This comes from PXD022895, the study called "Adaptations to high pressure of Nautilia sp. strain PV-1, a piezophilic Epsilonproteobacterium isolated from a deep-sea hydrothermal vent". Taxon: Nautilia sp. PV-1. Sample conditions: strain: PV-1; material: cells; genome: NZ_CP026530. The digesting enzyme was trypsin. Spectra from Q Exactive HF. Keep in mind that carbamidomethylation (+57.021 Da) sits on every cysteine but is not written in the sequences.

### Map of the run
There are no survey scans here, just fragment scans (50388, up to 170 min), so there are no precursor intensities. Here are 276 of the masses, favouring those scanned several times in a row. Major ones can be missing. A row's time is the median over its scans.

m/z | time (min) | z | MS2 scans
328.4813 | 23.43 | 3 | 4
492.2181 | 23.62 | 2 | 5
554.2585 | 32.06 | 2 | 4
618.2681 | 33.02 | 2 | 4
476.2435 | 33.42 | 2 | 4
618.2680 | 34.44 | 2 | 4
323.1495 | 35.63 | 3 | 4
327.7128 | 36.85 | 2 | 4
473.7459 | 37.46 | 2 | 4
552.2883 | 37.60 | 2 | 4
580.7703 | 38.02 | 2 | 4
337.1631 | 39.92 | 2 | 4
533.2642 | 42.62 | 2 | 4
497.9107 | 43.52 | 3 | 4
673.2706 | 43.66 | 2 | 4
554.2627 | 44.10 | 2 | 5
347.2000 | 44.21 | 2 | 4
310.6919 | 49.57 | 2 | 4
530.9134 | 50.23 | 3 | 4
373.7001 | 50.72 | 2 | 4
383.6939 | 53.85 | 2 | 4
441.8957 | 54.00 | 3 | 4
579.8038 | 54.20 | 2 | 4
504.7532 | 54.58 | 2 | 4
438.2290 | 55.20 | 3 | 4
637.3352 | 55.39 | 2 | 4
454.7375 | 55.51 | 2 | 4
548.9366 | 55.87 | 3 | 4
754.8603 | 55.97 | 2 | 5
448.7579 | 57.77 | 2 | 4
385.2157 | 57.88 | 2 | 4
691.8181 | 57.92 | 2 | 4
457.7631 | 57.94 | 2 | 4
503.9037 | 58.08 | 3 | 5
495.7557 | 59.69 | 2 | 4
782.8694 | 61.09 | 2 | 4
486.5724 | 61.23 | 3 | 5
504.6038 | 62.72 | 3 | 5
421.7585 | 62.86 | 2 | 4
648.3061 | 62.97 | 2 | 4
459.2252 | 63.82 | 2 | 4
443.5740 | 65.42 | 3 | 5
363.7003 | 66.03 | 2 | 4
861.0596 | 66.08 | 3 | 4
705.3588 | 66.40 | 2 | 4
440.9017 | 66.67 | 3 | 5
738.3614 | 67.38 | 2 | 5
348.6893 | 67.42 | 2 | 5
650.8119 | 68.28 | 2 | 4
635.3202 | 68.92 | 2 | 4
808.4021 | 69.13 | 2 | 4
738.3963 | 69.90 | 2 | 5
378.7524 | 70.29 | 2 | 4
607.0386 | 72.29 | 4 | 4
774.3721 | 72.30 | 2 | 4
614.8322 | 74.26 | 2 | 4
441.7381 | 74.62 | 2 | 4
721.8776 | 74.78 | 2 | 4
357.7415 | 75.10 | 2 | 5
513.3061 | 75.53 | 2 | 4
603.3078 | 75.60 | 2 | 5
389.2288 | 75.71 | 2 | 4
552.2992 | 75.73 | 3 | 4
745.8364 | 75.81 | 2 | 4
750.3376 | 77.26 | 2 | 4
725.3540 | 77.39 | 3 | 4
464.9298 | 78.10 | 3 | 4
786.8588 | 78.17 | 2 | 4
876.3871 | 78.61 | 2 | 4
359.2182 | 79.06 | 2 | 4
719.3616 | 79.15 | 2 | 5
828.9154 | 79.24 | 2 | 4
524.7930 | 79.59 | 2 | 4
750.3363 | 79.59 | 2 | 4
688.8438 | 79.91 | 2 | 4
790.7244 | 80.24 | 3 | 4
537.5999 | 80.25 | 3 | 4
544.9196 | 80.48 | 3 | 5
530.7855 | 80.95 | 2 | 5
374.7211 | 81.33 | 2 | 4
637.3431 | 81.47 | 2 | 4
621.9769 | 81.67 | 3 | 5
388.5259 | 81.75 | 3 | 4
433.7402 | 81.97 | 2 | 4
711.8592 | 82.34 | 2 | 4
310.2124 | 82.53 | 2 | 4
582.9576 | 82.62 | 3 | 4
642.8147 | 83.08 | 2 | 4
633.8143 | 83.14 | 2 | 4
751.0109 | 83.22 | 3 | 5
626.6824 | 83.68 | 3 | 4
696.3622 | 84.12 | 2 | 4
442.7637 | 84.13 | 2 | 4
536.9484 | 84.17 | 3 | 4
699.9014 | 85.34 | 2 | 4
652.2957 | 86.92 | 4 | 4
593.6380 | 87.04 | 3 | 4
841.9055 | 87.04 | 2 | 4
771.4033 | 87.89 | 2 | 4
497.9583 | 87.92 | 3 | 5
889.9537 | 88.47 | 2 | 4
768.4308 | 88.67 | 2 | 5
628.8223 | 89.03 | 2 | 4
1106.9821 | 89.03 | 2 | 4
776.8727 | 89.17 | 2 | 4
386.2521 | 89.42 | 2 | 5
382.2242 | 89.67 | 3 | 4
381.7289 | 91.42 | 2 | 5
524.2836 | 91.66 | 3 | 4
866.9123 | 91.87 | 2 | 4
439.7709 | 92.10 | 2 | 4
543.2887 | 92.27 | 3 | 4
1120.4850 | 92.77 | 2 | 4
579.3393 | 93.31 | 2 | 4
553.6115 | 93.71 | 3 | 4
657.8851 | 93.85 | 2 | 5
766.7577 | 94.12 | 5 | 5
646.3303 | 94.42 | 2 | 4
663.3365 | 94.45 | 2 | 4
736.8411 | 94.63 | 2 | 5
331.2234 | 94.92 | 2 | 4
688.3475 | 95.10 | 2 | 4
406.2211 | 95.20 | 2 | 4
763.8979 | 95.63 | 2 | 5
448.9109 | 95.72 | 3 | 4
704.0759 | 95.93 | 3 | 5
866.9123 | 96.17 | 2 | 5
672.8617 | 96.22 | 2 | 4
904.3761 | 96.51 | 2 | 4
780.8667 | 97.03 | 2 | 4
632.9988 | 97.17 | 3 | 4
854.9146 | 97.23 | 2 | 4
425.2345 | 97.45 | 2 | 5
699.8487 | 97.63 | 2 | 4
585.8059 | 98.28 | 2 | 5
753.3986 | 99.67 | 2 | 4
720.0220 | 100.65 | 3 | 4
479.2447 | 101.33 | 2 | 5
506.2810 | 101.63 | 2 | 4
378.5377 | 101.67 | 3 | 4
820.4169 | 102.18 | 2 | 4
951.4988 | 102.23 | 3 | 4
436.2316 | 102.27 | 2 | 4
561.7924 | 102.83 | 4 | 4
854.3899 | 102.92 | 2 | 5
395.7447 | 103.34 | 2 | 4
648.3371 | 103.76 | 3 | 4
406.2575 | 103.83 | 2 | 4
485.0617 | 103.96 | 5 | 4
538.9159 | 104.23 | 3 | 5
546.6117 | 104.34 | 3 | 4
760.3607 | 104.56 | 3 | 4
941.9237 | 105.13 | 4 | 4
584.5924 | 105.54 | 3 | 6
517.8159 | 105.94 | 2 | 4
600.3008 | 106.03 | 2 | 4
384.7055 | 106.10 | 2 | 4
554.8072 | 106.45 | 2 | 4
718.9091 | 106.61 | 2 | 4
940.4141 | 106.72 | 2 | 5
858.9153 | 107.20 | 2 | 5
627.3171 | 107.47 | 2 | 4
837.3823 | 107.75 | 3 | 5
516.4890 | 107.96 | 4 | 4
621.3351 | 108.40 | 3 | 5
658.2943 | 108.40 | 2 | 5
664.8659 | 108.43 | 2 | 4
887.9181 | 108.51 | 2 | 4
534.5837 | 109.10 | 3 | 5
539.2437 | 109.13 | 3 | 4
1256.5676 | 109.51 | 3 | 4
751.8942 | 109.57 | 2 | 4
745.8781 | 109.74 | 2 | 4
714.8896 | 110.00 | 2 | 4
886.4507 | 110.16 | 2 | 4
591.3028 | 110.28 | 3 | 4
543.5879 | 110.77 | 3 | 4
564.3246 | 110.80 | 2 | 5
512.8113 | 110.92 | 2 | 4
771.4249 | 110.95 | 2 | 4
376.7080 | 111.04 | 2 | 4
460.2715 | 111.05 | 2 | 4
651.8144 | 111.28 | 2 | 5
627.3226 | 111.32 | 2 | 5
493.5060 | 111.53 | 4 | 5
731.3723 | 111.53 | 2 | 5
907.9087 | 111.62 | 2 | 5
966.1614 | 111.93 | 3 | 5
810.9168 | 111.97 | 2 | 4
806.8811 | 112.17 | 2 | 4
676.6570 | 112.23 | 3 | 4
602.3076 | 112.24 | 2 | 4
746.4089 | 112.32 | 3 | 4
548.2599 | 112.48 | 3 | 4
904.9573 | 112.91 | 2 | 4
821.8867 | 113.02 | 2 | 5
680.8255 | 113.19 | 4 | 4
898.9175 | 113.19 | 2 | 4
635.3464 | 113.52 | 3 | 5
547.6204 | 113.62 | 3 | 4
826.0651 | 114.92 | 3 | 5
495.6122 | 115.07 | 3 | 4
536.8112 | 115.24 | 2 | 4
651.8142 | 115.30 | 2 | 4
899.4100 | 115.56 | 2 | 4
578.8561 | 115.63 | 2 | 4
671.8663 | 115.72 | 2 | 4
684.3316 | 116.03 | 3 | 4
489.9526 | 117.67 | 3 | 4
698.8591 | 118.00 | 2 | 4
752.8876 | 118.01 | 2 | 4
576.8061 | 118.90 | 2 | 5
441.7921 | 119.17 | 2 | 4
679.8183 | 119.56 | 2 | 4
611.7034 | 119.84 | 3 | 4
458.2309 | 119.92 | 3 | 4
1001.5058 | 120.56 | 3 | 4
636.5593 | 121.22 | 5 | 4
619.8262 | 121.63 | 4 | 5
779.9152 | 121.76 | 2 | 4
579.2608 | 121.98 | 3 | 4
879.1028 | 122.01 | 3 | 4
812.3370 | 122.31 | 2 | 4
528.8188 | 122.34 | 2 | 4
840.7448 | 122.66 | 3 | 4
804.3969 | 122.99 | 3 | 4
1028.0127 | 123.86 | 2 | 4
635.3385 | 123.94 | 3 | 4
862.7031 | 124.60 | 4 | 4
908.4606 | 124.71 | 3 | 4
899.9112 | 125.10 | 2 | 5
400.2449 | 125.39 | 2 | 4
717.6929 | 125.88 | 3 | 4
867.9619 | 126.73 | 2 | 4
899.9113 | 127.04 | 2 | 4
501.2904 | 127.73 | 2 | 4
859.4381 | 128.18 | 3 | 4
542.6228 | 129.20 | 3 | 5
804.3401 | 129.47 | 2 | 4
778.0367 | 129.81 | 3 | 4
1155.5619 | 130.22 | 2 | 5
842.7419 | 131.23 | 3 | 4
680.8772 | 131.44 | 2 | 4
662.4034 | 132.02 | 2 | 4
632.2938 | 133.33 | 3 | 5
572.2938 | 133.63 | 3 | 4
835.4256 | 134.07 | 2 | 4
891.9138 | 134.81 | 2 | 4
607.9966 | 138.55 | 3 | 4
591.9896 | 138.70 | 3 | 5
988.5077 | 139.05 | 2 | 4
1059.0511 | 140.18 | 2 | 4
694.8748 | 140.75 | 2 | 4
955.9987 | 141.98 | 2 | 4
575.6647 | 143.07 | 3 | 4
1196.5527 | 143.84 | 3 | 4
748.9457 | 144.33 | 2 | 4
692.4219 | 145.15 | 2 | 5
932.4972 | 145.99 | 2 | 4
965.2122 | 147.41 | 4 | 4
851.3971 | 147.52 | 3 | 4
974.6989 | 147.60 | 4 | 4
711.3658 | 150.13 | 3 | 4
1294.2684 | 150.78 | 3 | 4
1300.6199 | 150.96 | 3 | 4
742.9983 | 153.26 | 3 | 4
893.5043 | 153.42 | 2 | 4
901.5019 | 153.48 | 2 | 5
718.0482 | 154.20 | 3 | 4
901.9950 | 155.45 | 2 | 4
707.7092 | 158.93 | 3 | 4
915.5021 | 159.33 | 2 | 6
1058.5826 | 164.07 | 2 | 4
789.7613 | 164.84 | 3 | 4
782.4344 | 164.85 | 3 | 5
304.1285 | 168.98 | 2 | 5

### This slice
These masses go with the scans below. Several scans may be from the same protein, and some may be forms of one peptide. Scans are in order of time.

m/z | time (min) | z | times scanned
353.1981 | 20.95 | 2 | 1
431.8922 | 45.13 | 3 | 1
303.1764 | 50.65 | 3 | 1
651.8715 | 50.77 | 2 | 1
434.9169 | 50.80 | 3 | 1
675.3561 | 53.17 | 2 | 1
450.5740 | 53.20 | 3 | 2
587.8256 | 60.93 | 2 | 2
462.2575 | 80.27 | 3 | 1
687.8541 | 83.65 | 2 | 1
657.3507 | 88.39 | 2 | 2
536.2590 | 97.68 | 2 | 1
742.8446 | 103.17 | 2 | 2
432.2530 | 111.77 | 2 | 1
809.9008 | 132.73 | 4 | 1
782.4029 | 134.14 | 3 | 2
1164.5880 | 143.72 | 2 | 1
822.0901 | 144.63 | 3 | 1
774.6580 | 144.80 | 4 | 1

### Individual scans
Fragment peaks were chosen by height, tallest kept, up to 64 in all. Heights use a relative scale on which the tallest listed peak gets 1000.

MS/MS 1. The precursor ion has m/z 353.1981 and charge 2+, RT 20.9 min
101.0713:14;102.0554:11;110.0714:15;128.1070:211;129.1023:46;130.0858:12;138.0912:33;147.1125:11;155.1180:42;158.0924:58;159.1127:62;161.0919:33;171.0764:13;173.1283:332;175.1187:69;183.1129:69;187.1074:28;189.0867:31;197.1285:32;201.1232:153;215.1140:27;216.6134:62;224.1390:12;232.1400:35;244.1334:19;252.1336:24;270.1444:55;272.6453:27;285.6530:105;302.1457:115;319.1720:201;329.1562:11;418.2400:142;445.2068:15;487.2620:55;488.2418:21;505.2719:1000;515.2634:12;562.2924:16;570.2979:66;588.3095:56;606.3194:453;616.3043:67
Assigned peaks:
| m/z | ion |
|---|---|
| 175.1187 | y1 +R |
| 232.1400 | y2 +G |
| 319.1720 | y3 +S |
| 418.2400 | y4 +V |
| 505.2719 | y5 +S |
| 606.3194 | y6 +T |
| 201.1232 | b2 +VT |
| 158.0924 | y1-17 |
| 215.1140 | y2-17 |
| 302.1457 | y3-17 |
| 487.2620 | y5-18 |
| 488.2418 | y5-17 |
| 244.1334 | y5-18^2 |
| 588.3095 | y6-18 |
| 183.1129 | b2-18 |
| 270.1444 | b3-18 |
| 173.1283 | a2 |
| 159.1127 | int. SV-28 |
| 161.0919 | int. TS-28 |
| 171.0764 | int. TS-18 |
| 187.1074 | int. SV |
| 189.0867 | int. TS |
Putative IDs:
#1 VTSVSGR [99%]

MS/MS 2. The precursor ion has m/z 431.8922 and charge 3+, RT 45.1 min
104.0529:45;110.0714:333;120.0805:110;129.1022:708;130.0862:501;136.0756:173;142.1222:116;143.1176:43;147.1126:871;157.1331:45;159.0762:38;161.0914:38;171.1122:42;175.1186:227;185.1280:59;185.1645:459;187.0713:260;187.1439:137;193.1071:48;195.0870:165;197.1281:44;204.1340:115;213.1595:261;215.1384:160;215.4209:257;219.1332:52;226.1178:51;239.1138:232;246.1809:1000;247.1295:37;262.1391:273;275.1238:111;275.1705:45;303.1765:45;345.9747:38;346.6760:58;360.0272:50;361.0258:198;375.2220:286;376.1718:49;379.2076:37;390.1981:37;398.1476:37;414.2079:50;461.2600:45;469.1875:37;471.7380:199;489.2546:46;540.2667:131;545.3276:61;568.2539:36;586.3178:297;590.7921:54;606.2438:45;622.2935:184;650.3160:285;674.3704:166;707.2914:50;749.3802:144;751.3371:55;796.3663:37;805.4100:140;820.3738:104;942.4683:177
Assigned peaks:
| m/z | ion |
|---|---|
| 147.1126 | y1 +K |
| 262.1391 | y2 +D |
| 375.2220 | y3 +L |
| 545.3276 | y5 +AV |
| 674.3704 | y6 +E |
| 805.4100 | y7 +M |
| 942.4683 | y8 +H |
| 471.7380 | y8^2 |
| 540.2667 | y9^2 +H |
| 590.7921 | y10^2 +T |
| 215.1384 | b2 +LT |
| 489.2546 | b4 +HH |
| 820.3738 | b7 +MEA |
| 129.1022 | y1-18 |
| 130.0862 | y1-17 |
| 197.1281 | b2-18 |
| 187.1439 | a2 |
| 461.2600 | a4 |
| 376.1718 | int. THH |
| 398.1476 | int. HME |
| 469.1875 | int. HMEA |
| 104.0529 | immonium M |
| 110.0714 | immonium H |
Putative IDs:
#1 LTHHMEAVLDK [99%]

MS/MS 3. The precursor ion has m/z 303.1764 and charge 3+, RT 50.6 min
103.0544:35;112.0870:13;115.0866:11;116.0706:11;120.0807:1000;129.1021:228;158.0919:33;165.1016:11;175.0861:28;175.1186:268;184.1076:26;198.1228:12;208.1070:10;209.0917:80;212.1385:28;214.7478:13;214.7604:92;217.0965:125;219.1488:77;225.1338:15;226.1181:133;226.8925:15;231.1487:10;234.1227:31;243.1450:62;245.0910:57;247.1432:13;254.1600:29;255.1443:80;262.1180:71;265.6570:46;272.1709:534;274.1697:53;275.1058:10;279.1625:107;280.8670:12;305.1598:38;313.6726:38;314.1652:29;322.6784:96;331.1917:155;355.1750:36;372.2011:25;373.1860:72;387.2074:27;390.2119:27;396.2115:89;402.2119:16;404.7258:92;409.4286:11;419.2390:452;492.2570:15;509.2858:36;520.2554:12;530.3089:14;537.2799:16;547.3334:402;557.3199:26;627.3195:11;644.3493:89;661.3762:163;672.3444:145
Assigned peaks:
| m/z | ion |
|---|---|
| 175.1186 | y1 +R |
| 272.1709 | y2 +P |
| 419.2390 | y3 +F |
| 547.3334 | y4 +K |
| 274.1697 | y4^2 |
| 661.3762 | y5 +N |
| 331.1917 | y5^2 |
| 404.7258 | y6^2 +F |
| 247.1432 | b2 +VF |
| 158.0919 | y1-17 |
| 254.1600 | y2-18 |
| 255.1443 | y2-17 |
| 402.2119 | y3-17 |
| 530.3089 | y4-17 |
| 265.6570 | y4-17^2 |
| 644.3493 | y5-17 |
| 322.6784 | y5-17^2 |
| 396.2115 | y6-17^2 |
| 219.1488 | a2 |
| 234.1227 | int. FN-28 |
| 243.1450 | int. NK |
| 262.1180 | int. FN |
| 390.2119 | int. FNK |
| 537.2799 | int. FNKF |
| 112.0870 | immonium R-17 |
| 120.0807 | immonium F |
Putative IDs:
#1 VFNKFPR [99%]

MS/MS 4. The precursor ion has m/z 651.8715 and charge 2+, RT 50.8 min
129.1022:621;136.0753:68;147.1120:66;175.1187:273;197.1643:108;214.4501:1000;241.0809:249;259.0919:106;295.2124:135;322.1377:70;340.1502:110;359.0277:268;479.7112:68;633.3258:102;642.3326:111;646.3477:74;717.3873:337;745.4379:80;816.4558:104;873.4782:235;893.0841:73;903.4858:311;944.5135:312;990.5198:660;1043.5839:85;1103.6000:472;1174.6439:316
Assigned peaks:
| m/z | ion |
|---|---|
| 175.1187 | y1 +R |
| 646.3477 | y5 |
| 717.3873 | y6 +A |
| 816.4558 | y7 +V |
| 903.4858 | y8 +S |
| 990.5198 | y9 +S |
| 1103.6000 | y10 +I |
| 1174.6439 | y11 +A |
| 295.2124 | b3-18 |
Putative IDs:
#1 KAISSVAEQTIR [99%]

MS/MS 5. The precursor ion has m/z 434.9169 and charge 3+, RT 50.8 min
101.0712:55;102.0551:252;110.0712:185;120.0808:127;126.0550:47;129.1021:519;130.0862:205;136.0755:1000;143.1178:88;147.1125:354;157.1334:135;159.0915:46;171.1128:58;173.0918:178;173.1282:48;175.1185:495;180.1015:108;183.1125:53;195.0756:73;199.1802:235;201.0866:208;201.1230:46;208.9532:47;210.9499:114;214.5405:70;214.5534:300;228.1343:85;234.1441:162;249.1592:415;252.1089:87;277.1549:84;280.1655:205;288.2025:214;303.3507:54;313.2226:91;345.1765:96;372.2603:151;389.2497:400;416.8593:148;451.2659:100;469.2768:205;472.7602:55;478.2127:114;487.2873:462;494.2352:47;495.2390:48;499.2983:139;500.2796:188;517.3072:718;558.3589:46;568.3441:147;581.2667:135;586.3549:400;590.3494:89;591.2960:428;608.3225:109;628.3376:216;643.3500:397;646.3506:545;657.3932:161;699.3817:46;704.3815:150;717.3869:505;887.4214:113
Same neutral mass as scan 4, at another charge and at about the same time. Shared peaks include scan 4's y1, y5 and y6.
Assigned peaks:
| m/z | ion |
|---|---|
| 175.1185 | y1 +R |
| 288.2025 | y2 +I |
| 389.2497 | y3 +T |
| 517.3072 | y4 +Q |
| 646.3506 | y5 +E |
| 717.3869 | y6 +A |
| 313.2226 | b3 +KAI |
| 487.2873 | b5 +SS |
| 586.3549 | b6 +V |
| 657.3932 | b7 +A |
| 499.2983 | y4-18 |
| 500.2796 | y4-17 |
| 628.3376 | y5-18 |
| 699.3817 | y6-18 |
| 183.1125 | b2-17 |
| 469.2768 | b5-18 |
| 568.3441 | b6-18 |
| 558.3589 | a6 |
| 345.1765 | int. SSVA |
| 101.0712 | immonium Q |
| 102.0551 | immonium E |
Putative IDs:
#1 KAISSVAEQTIR [99%]

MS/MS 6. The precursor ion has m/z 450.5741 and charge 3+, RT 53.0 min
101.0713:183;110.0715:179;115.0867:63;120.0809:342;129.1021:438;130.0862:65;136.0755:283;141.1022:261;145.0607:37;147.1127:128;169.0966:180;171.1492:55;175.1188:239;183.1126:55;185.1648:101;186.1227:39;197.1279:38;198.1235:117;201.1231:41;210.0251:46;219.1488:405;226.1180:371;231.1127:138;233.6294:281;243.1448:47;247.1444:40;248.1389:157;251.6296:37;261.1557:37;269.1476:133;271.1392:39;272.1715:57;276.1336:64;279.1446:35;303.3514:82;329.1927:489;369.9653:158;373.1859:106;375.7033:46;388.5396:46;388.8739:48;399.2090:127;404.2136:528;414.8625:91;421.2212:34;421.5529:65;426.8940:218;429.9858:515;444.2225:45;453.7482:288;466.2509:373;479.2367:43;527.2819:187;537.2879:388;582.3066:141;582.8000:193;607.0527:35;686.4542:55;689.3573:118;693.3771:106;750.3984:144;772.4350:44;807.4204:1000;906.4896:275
Assigned peaks:
| m/z | ion |
|---|---|
| 175.1188 | y1 +R |
| 272.1715 | y2 +P |
| 329.1927 | y3 +G |
| 466.2509 | y4 +H |
| 233.6294 | y4^2 |
| 537.2879 | y5 +A |
| 269.1476 | y5^2 |
| 693.3771 | y7 +GV |
| 750.3984 | y8 +G |
| 375.7033 | y8^2 |
| 807.4204 | y9 +G |
| 404.2136 | y9^2 |
| 906.4896 | y10 +V |
| 453.7482 | y10^2 |
| 527.2819 | y11^2 +F |
| 426.8940 | y13^3 +PQ |
| 169.0966 | b2 +AP |
| 444.2225 | b4 +QF |
| 582.8000 | y12-17^2 |
| 279.1446 | b3-18 |
| 582.3066 | b6-18 |
| 141.1022 | a2 |
| 198.1235 | int. PQ-28 |
| 219.1488 | int. FV-28 |
| 226.1180 | int. PQ |
| 247.1444 | int. FV |
| 248.1389 | int. QF-28 |
| 271.1392 | int. VGGG |
| 276.1336 | int. QF |
| 373.1859 | int. PQF |
| 101.0713 | immonium Q |
| 110.0715 | immonium H |
| 120.0809 | immonium F |
Putative IDs:
#1 APQFVGGGVAHGPR [99%]

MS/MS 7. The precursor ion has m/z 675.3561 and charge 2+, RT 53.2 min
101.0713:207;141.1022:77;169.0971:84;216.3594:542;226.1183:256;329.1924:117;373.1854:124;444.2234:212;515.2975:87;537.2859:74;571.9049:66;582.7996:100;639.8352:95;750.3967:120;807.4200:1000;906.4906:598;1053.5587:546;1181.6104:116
Same neutral mass as scan 6, in a different charge state and at about the same time. The peaks in common include that scan's b2, b4, y3, y5, y8, y9 and y10.
Assigned peaks:
| m/z | ion |
|---|---|
| 329.1924 | y3 +GPR |
| 537.2859 | y5 +AH |
| 750.3967 | y8 +GGV |
| 807.4200 | y9 +G |
| 906.4906 | y10 +V |
| 1053.5587 | y11 +F |
| 1181.6104 | y12 +Q |
| 639.8352 | y13^2 +P |
| 169.0971 | b2 +AP |
| 444.2234 | b4 +QF |
| 582.7996 | y12-17^2 |
| 141.1022 | a2 |
| 226.1183 | int. PQ |
| 373.1854 | int. PQF |
| 101.0713 | immonium Q |
Putative IDs:
#1 APQFVGGGVAHGPR [99%]

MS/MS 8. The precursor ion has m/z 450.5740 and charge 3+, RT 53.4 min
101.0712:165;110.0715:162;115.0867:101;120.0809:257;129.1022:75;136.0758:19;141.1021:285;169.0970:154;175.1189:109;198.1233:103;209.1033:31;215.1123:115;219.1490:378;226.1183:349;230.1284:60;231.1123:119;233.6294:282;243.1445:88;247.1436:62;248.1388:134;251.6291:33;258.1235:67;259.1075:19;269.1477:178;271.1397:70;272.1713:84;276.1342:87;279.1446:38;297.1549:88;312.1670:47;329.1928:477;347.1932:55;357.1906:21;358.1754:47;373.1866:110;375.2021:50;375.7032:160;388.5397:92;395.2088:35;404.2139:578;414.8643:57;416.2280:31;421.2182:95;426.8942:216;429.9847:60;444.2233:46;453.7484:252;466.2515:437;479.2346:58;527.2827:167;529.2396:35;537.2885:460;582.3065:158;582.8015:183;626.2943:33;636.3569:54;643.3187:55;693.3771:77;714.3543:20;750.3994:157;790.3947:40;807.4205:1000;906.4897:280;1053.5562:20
Same precursor as scan 6 and at about the same time. Shared peaks include scan 6's y8, y8^2, y9, y9^2, y10, y10^2, y11^2 and y13^3.
Assigned peaks:
| m/z | ion |
|---|---|
| 175.1189 | y1 +R |
| 272.1713 | y2 +P |
| 329.1928 | y3 +G |
| 466.2515 | y4 +H |
| 233.6294 | y4^2 |
| 537.2885 | y5 +A |
| 269.1477 | y5^2 |
| 636.3569 | y6 +V |
| 693.3771 | y7 +G |
| 347.1932 | y7^2 |
| 750.3994 | y8 +G |
| 375.7032 | y8^2 |
| 807.4205 | y9 +G |
| 404.2139 | y9^2 |
| 906.4897 | y10 +V |
| 453.7484 | y10^2 |
| 1053.5562 | y11 +F |
| 527.2827 | y11^2 |
| 426.8942 | y13^3 +PQ |
| 169.0970 | b2 +AP |
| 297.1549 | b3 +Q |
| 444.2233 | b4 +F |
| 714.3543 | b8 |
| 312.1670 | y3-17 |
| 790.3947 | y9-17 |
| 582.8015 | y12-17^2 |
| 279.1446 | b3-18 |
| 582.3065 | b6-18 |
| 141.1021 | a2 |
| 416.2280 | a4 |
| 198.1233 | int. PQ-28 |
| 209.1033 | int. AH |
| 219.1490 | int. FV-28 |
| 226.1183 | int. PQ |
| 247.1436 | int. FV |
| 248.1388 | int. QF-28 |
| 271.1397 | int. VGGG |
| 276.1342 | int. QF |
| 373.1866 | int. PQF |
| 375.2021 | int. QFV |
| 101.0712 | immonium Q |
| 110.0715 | immonium H |
| 120.0809 | immonium F |
Putative IDs:
#1 APQFVGGGVAHGPR [99%]

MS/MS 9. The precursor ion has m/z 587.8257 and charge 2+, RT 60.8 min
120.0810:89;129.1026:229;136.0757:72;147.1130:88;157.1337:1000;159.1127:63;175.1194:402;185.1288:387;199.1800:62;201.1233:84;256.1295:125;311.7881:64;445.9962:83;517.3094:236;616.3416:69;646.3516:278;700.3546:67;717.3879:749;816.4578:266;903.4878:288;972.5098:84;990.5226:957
Against scan 4, the neutral mass is about 128.09 Da lighter. Recurring here: scan 4's y1, y5, y6, y7, y8 and y9.
Assigned peaks:
| m/z | ion |
|---|---|
| 175.1194 | y1 +R |
| 517.3094 | y4 +QTI |
| 646.3516 | y5 +E |
| 717.3879 | y6 +A |
| 816.4578 | y7 +V |
| 903.4878 | y8 +S |
| 990.5226 | y9 +S |
| 185.1288 | b2 +AI |
| 972.5098 | y9-18 |
| 157.1337 | a2 |
| 201.1233 | int. IS |
Putative IDs:
#1 AISSVAEQTIR [99%]

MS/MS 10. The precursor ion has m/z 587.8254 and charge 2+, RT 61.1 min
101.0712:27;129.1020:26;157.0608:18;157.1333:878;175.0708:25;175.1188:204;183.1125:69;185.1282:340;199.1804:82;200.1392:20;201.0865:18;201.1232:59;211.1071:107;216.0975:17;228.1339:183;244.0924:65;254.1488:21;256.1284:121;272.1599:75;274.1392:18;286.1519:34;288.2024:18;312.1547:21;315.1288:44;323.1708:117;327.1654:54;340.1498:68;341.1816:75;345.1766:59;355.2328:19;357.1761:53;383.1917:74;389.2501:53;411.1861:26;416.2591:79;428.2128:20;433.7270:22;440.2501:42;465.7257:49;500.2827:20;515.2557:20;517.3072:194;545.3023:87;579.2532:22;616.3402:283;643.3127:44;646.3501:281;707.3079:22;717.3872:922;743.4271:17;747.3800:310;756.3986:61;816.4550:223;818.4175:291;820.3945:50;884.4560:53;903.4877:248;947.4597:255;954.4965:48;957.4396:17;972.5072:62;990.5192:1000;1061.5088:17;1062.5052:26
Same precursor as scan 9 and at about the same time. Shared peaks include scan 9's b2, y1, y4, y5, y6, y7, y8 and y9.
Assigned peaks:
| m/z | ion |
|---|---|
| 175.1188 | y1 +R |
| 288.2024 | y2 +I |
| 389.2501 | y3 +T |
| 517.3072 | y4 +Q |
| 646.3501 | y5 +E |
| 717.3872 | y6 +A |
| 816.4550 | y7 +V |
| 903.4877 | y8 +S |
| 990.5192 | y9 +S |
| 185.1282 | b2 +AI |
| 272.1599 | b3 +S |
| 500.2827 | y4-17 |
| 972.5072 | y9-18 |
| 254.1488 | b3-18 |
| 341.1816 | b4-18 |
| 440.2501 | b5-18 |
| 157.1333 | a2 |
| 157.0608 | int. SS-18 |
| 175.0708 | int. SS |
| 183.1125 | int. IS-18 |
| 201.0865 | int. AE |
| 201.1232 | int. IS |
| 256.1284 | int. SSV-18 |
| 274.1392 | int. SSV |
| 345.1766 | int. SSVA |
| 428.2128 | int. VAEQ |
| 101.0712 | immonium Q |
Putative IDs:
#1 AISSVAEQTIR [99%]

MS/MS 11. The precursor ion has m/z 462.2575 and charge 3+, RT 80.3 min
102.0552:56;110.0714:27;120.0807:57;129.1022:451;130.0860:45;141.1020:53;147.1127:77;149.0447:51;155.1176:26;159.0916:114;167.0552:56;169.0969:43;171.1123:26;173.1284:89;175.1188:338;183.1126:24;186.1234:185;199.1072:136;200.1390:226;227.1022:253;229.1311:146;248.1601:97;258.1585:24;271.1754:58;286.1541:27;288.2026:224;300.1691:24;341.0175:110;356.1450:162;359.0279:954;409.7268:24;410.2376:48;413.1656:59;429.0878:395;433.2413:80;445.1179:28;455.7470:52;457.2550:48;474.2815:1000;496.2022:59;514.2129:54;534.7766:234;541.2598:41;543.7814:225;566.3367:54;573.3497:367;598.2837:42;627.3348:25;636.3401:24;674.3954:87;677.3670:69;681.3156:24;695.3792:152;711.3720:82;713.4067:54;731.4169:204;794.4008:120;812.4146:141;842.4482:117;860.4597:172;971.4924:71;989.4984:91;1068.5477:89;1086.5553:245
Assigned peaks:
| m/z | ion |
|---|---|
| 175.1188 | y1 +R |
| 288.2026 | y2 +L |
| 474.2815 | y3 +W |
| 573.3497 | y4 +V |
| 674.3954 | y5 +T |
| 731.4169 | y6 +G |
| 860.4597 | y7 +E |
| 989.4984 | y8 +E |
| 1086.5553 | y9 +P |
| 543.7814 | y9^2 |
| 636.3401 | y11^2 +GK |
| 171.1123 | b2 +LG |
| 711.3720 | b7 |
| 812.4146 | b8 +T |
| 271.1754 | y2-17 |
| 457.2550 | y3-17 |
| 229.1311 | y3-17^2 |
| 713.4067 | y6-18 |
| 842.4482 | y7-18 |
| 971.4924 | y8-18 |
| 1068.5477 | y9-18 |
| 534.7766 | y9-18^2 |
| 627.3348 | y11-18^2 |
| 141.1020 | b3-18^2 |
| 794.4008 | b8-18 |
| 186.1234 | int. GK |
| 199.1072 | int. PE-28 |
| 227.1022 | int. PE |
| 258.1585 | int. VW-28 |
| 286.1541 | int. VW |
| 300.1691 | int. WL |
| 356.1450 | int. PEE |
| 413.1656 | int. PEEG |
| 514.2129 | int. PEEGT |
| 102.0552 | immonium E |
| 159.0916 | immonium W |
Putative IDs:
#1 LGKPEEGTVWLR [99%]

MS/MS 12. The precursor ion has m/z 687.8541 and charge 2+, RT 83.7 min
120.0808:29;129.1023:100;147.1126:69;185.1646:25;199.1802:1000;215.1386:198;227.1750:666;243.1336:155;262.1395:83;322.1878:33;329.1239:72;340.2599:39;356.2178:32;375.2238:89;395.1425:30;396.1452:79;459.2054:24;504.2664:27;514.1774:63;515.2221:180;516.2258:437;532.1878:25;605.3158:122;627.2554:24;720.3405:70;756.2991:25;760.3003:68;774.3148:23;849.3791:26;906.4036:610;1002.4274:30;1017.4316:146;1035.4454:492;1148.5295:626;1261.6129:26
Assigned peaks:
| m/z | ion |
|---|---|
| 147.1126 | y1 +K |
| 262.1395 | y2 +D |
| 375.2238 | y3 +L |
| 504.2664 | y4 +E |
| 605.3158 | y5 +T |
| 720.3405 | y6 +D |
| 849.3791 | y7 +E |
| 906.4036 | y8 +G |
| 1035.4454 | y9 +E |
| 1148.5295 | y10 +I |
| 1261.6129 | y11 +I |
| 227.1750 | b2 +LI |
| 340.2599 | b3 +I |
| 129.1023 | y1-18 |
| 1017.4316 | y9-18 |
| 199.1802 | a2 |
| 215.1386 | int. IE-28 |
| 243.1336 | int. IE |
| 356.2178 | int. IIE |
| 459.2054 | int. DTEL |
Putative IDs:
#1 LIIEGEDTELDK [99%]

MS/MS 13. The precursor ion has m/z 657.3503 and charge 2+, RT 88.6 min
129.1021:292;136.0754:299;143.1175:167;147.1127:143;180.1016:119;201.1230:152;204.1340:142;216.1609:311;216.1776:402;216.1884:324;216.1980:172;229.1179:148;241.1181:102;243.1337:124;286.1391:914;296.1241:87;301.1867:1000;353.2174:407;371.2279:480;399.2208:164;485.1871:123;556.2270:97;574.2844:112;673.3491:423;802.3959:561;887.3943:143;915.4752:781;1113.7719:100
Assigned peaks:
| m/z | ion |
|---|---|
| 147.1127 | y1 +K |
| 204.1340 | y2 +G |
| 301.1867 | y3 +P |
| 574.2844 | y6 +DSA |
| 673.3491 | y7 +V |
| 802.3959 | y8 +E |
| 915.4752 | y9 +I |
| 229.1179 | b2 +LN(deam) |
| 286.1391 | b3 +G |
| 399.2208 | b4 +I |
| 129.1021 | y1-18 |
| 201.1230 | a2 |
| 371.2279 | a4 |
| 243.1337 | int. IE |
Putative IDs:
#1 LN(deam)GIIEVDSAPGK [98%]

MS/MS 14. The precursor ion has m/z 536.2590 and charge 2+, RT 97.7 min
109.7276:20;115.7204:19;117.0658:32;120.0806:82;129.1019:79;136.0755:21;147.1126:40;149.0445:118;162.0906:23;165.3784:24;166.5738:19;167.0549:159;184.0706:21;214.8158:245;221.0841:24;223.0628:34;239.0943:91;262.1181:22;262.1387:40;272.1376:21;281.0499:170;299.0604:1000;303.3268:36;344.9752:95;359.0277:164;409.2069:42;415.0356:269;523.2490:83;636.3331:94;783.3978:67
Assigned peaks:
| m/z | ion |
|---|---|
| 147.1126 | y1 +K |
| 262.1387 | y2 +D |
| 409.2069 | y3 +F |
| 523.2490 | y4 +N |
| 636.3331 | y5 +L |
| 783.3978 | y6 +F |
| 129.1019 | y1-18 |
| 184.0706 | b3-18 |
| 117.0658 | a2 |
| 120.0806 | immonium F |
Putative IDs:
#1 GSGSFLNFDK [98%]

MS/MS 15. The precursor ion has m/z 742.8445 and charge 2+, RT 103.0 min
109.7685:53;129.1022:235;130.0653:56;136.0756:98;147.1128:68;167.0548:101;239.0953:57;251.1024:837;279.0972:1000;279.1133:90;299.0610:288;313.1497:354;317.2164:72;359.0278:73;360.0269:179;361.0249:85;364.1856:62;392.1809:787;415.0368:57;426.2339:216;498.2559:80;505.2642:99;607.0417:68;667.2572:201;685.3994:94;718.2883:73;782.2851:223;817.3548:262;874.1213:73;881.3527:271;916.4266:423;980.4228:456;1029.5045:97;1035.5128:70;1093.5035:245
Assigned peaks:
| m/z | ion |
|---|---|
| 147.1128 | y1 +K |
| 667.2572 | y5 |
| 782.2851 | y6 +D |
| 881.3527 | y7 +V |
| 980.4228 | y8 +V |
| 1093.5035 | y9 +I |
| 279.0972 | b2 +DY |
| 392.1809 | b3 +L |
| 505.2642 | b4 +I |
| 129.1022 | y1-18 |
| 718.2883 | y6-64 |
| 817.3548 | y7-64 |
| 916.4266 | y8-64 |
| 1029.5045 | y9-64 |
| 251.1024 | a2 |
| 364.1856 | a3 |
| 136.0756 | immonium Y |
Putative IDs:
#1 DYLIVVDEM(ox)DEK [99%]

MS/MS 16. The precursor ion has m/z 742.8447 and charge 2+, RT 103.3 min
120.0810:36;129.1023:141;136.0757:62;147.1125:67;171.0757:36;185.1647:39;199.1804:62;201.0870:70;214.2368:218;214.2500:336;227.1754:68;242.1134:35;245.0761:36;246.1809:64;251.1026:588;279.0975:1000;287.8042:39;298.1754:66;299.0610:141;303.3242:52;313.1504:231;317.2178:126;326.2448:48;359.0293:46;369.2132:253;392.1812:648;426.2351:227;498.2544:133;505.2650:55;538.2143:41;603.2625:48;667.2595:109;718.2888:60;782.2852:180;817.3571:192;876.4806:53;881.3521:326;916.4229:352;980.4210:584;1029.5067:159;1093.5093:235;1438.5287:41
Same precursor as scan 15 and at about the same time. Shared peaks include scan 15's b3, b4, y1, y5, y6, y7, y8 and y9.
Assigned peaks:
| m/z | ion |
|---|---|
| 147.1125 | y1 +K |
| 538.2143 | y4 +M(ox)DE |
| 667.2595 | y5 +E |
| 782.2852 | y6 +D |
| 881.3521 | y7 +V |
| 980.4210 | y8 +V |
| 1093.5093 | y9 +I |
| 279.0975 | b2 +DY |
| 392.1812 | b3 +L |
| 505.2650 | b4 +I |
| 129.1023 | y1-18 |
| 603.2625 | y5-64 |
| 718.2888 | y6-64 |
| 817.3571 | y7-64 |
| 916.4229 | y8-64 |
| 1029.5067 | y9-64 |
| 251.1026 | a2 |
| 199.1804 | int. LI-28 |
| 227.1754 | int. LI |
| 245.0761 | int. DE |
| 326.2448 | int. LIV |
| 136.0757 | immonium Y |
Putative IDs:
#1 DYLIVVDEM(ox)DEK [99%]

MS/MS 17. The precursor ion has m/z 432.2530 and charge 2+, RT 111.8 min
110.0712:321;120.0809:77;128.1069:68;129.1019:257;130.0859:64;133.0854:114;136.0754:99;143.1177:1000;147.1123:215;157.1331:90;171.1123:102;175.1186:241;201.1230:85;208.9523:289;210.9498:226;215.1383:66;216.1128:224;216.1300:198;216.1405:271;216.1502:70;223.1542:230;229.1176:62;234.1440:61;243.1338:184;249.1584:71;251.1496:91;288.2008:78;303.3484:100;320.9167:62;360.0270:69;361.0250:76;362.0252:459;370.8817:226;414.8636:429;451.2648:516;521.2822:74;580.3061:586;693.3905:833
Assigned peaks:
| m/z | ion |
|---|---|
| 175.1186 | y1 +R |
| 288.2008 | y2 +I |
| 451.2648 | y3 +Y |
| 580.3061 | y4 +E |
| 693.3905 | y5 +L |
| 171.1123 | b2 +GI |
| 143.1177 | a2 |
| 215.1383 | int. LE-28 |
| 243.1338 | int. LE |
| 136.0754 | immonium Y |
Putative IDs:
#1 GILEYIR [85%]
#2 anything else [15%]

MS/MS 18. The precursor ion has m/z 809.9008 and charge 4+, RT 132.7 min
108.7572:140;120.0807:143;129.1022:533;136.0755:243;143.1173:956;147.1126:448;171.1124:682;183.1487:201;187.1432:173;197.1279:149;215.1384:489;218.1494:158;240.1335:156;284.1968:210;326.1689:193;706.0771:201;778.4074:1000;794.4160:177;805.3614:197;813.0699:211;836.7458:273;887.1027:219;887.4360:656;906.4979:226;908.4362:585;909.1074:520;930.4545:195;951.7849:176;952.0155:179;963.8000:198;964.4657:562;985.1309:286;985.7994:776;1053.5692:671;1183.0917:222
Assigned peaks:
| m/z | ion |
|---|---|
| 147.1126 | y1 +K |
| 218.1494 | y2 +A |
| 778.4074 | y8 |
| 906.4979 | y9 +K |
| 1053.5692 | y10 +F |
| 908.4362 | y25^3 |
| 985.1309 | y27^3 +TE |
| 171.1124 | b2 +GI |
| 284.1968 | b3 +I |
| 129.1022 | y1-18 |
| 143.1173 | a2 |
| 187.1432 | int. IT-28 |
| 197.1279 | int. IT-18 |
| 215.1384 | int. IT |
| 120.0807 | immonium F |
Putative IDs:
#1 GIITESEAANM(ox)SDKEAFM(ox)LIFKPGFSTAAK [90%]

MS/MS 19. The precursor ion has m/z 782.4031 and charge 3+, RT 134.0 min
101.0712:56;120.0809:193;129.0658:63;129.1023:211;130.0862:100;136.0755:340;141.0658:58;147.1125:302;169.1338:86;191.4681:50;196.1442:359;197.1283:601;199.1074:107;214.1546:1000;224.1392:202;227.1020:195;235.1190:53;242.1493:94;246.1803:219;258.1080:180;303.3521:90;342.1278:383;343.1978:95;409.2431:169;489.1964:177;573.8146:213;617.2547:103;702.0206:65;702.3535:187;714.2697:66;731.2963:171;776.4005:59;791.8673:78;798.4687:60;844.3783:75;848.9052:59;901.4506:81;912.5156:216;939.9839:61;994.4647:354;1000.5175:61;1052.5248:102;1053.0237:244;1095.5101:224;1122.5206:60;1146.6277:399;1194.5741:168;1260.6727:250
Assigned peaks:
| m/z | ion |
|---|---|
| 147.1125 | y1 +K |
| 246.1803 | y2 +V |
| 409.2431 | y3 +Y |
| 343.1978 | y5^2 +YL |
| 798.4687 | y6 +L |
| 912.5156 | y7 +N |
| 1146.6277 | y9 +PH |
| 573.8146 | y9^2 |
| 1260.6727 | y10 +N |
| 1052.5248 | y17^2 |
| 702.0206 | y17^3 |
| 242.1493 | b2 +QL |
| 129.1023 | y1-18 |
| 130.0862 | y1-17 |
| 224.1392 | b2-18 |
| 101.0712 | a1 |
| 214.1546 | a2 |
| 776.4005 | p-18^3 |
| 199.1074 | int. PE-28 |
| 227.1020 | int. PE |
| 235.1190 | int. PH |
| 342.1278 | int. PED |
| 489.1964 | int. PEDF |
| 617.2547 | int. PEDFQ |
| 731.2963 | int. PEDFQN |
| 120.0809 | immonium F |
| 136.0755 | immonium Y |
| 1053.0237 | y17^2 isotope |
Putative IDs:
#1 QLPEDFQNINPHNLYLYVK [99%]

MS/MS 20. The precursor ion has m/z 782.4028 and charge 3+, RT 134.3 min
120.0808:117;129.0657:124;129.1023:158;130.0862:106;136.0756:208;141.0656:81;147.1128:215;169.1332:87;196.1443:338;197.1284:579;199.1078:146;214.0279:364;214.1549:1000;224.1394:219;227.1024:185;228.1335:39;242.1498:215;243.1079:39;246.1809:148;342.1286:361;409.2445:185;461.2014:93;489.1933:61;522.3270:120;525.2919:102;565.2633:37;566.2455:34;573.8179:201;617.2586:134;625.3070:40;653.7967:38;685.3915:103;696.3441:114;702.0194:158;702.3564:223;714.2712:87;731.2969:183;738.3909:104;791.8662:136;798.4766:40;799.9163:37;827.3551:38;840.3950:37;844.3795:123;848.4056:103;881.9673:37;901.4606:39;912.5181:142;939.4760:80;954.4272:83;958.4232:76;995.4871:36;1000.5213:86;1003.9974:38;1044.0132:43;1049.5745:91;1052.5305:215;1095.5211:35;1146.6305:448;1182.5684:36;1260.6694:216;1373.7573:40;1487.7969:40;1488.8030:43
Same precursor as scan 19 and at about the same time. Recurring here: scan 19's y3, y6, y7, y9, y9^2, y10, y17^2 and y17^3.
Assigned peaks:
| m/z | ion |
|---|---|
| 147.1128 | y1 +K |
| 246.1809 | y2 +V |
| 409.2445 | y3 +Y |
| 522.3270 | y4 +L |
| 685.3915 | y5 +Y |
| 798.4766 | y6 +L |
| 912.5181 | y7 +N |
| 1049.5745 | y8 +H |
| 525.2919 | y8^2 |
| 1146.6305 | y9 +P |
| 573.8179 | y9^2 |
| 1260.6694 | y10 +N |
| 1373.7573 | y11 +I |
| 1487.7969 | y12 +N |
| 881.9673 | y14^2 +FQ |
| 939.4760 | y15^2 +D |
| 1003.9974 | y16^2 +E |
| 1052.5305 | y17^2 +P |
| 702.0194 | y17^3 |
| 242.1498 | b2 +QL |
| 129.1023 | y1-18 |
| 130.0862 | y1-17 |
| 799.9163 | y13-17^2 |
| 995.4871 | y16-17^2 |
| 1044.0132 | y17-17^2 |
| 224.1394 | b2-18 |
| 565.2633 | b5-18 |
| 566.2455 | b5-17 |
| 840.3950 | b7-18 |
| 954.4272 | b8-18 |
| 214.1549 | a2 |
| 199.1078 | int. PE-28 |
| 227.1024 | int. PE |
| 228.1335 | int. NI |
| 243.1079 | int. QN |
| 342.1286 | int. PED |
| 617.2586 | int. PEDFQ |
| 625.3070 | int. PHNLY |
| 731.2969 | int. PEDFQN |
| 738.3909 | int. PHNLYL |
| 120.0808 | immonium F |
| 136.0756 | immonium Y |
| 702.3564 | y17^3 isotope |
| 1488.8030 | y12 isotope |
Putative IDs:
#1 QLPEDFQNINPHNLYLYVK [99%]

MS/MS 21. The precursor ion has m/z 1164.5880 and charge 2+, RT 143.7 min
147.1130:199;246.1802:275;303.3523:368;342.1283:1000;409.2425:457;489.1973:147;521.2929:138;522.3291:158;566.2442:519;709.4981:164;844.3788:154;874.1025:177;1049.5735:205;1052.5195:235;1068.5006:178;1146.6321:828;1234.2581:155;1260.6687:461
Relative to scan 20, this peptide measures about 17.03 Da lighter. Recurring here: scan 20's y1, y2, y3, y4, y8, y9, y10 and y17^2.
Assigned peaks:
| m/z | ion |
|---|---|
| 147.1130 | y1 +K |
| 246.1802 | y2 +V |
| 409.2425 | y3 +Y |
| 522.3291 | y4 +L |
| 1049.5735 | y8 |
| 1146.6321 | y9 +P |
| 1260.6687 | y10 +N |
| 1052.5195 | y17^2 |
| 566.2442 | b5 |
| 1068.5006 | b9 |
| 342.1283 | int. PED |
| 489.1973 | int. PEDF |
Putative IDs:
#1 (pyro)-QLPEDFQNINPHNLYLYVK [99%]

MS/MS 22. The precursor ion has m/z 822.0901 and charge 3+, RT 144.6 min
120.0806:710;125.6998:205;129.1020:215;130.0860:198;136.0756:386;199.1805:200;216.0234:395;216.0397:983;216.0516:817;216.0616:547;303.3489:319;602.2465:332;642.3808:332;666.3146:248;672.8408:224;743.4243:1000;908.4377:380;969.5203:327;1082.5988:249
Assigned peaks:
| m/z | ion |
|---|---|
| 666.3146 | y6 |
| 908.4377 | y8 +LE |
| 642.3808 | b6 |
| 743.4243 | b7 +T |
| 969.5203 | b9 +PE |
| 1082.5988 | b10 +I |
| 672.8408 | b12^2 +M(ox)D |
| 129.1020 | y1-18 |
| 130.0860 | y1-17 |
| 602.2465 | int. PEIM(ox)D |
Putative IDs:
#1 KGELTITPEIM(ox)DVILESVDAM(ox)K [90%]

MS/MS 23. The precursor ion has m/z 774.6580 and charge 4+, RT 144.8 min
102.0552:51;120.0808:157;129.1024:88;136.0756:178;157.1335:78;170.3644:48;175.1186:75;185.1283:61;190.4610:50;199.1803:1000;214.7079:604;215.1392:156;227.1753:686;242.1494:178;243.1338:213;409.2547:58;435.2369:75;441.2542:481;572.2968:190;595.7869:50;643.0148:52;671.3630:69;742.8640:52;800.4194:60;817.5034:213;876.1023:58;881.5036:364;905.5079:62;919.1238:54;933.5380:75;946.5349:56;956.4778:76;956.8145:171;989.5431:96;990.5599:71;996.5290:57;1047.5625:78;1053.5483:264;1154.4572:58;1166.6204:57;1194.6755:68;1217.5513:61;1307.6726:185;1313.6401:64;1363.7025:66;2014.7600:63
Assigned peaks:
| m/z | ion |
|---|---|
| 175.1186 | y1 +R |
| 435.2369 | y3 +M(ox)I |
| 572.2968 | y4 +H |
| 671.3630 | y5 +V |
| 881.5036 | y7 +PL |
| 441.2542 | y7^2 |
| 996.5290 | y8 +D |
| 1053.5483 | y9 +G |
| 1166.6204 | y10 +I |
| 1047.5625 | y18^2 |
| 956.4778 | y25^3 |
| 227.1753 | b2 +LI |
| 817.5034 | y7-64 |
| 409.2547 | y7-64^2 |
| 199.1803 | a2 |
| 215.1392 | int. IE-28 |
| 243.1338 | int. IE |
| 102.0552 | immonium E |
| 956.8145 | y25^3 isotope |
Putative IDs:
#1 LIIEGEDTELDKSIIEEIGDPLVHM(ox)IR at M+2 [90%]

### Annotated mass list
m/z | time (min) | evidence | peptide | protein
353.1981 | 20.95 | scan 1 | VTSVSGR | histidine kinase (B9L827)
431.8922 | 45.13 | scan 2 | LTHHMEAVLDK | histidine kinase (B9L827)
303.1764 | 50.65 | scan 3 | VFNKFPR | histidine kinase (B9L827)
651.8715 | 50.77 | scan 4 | KAISSVAEQTIR | histidine kinase (B9L827)
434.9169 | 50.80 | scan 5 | KAISSVAEQTIR | histidine kinase (B9L827)
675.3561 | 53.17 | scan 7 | APQFVGGGVAHGPR | rplD
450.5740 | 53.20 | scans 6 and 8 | APQFVGGGVAHGPR | rplD
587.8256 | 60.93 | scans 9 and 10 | AISSVAEQTIR | histidine kinase (B9L827)
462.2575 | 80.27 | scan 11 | LGKPEEGTVWLR | histidine kinase (B9L827)
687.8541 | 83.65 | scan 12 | LIIEGEDTELDK | histidine kinase (B9L827)
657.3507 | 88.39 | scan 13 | LN(deam)GIIEVDSAPGK | histidine kinase (B9L827)
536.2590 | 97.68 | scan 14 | GSGSFLNFDK | histidine kinase (B9L827)
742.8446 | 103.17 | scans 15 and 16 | DYLIVVDEM(ox)DEK | rplD
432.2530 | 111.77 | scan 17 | GILEYIR | histidine kinase (B9L827)
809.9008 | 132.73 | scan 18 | GIITESEAANM(ox)SDKEAFM(ox)LIFKPGFSTAAK | histidine kinase (B9L827)
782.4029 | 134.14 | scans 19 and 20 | QLPEDFQNINPHNLYLYVK | rplD
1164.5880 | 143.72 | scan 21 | (pyro)-QLPEDFQNINPHNLYLYVK | rplD
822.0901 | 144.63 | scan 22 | KGELTITPEIM(ox)DVILESVDAM(ox)K | histidine kinase (B9L827)
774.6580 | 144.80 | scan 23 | LIIEGEDTELDKSIIEEIGDPLVHM(ox)IR at M+2 | histidine kinase (B9L827)

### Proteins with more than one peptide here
- Scans 1, 2, 3, 4, 5, 9, 10, 11, 12, 13, 14, 17, 18, 22 and 23: 13 peptides of histidine kinase (NAMH_0362, B9L827, Nautilia profundicola). These scans cover residues 51-60, 64-74, 77-105, 292-303, 375-381, 396-422, 438-449, 481-517 and 531-543 of its 834 residues.
- Scans 6, 7, 8, 15, 16, 19, 20 and 21: 3 peptides of Large ribosomal subunit protein uL4 (rplD, B9L6N2, Nautilia profundicola). These scans cover residues 8-26, 68-81 and 139-150 of its 193 residues.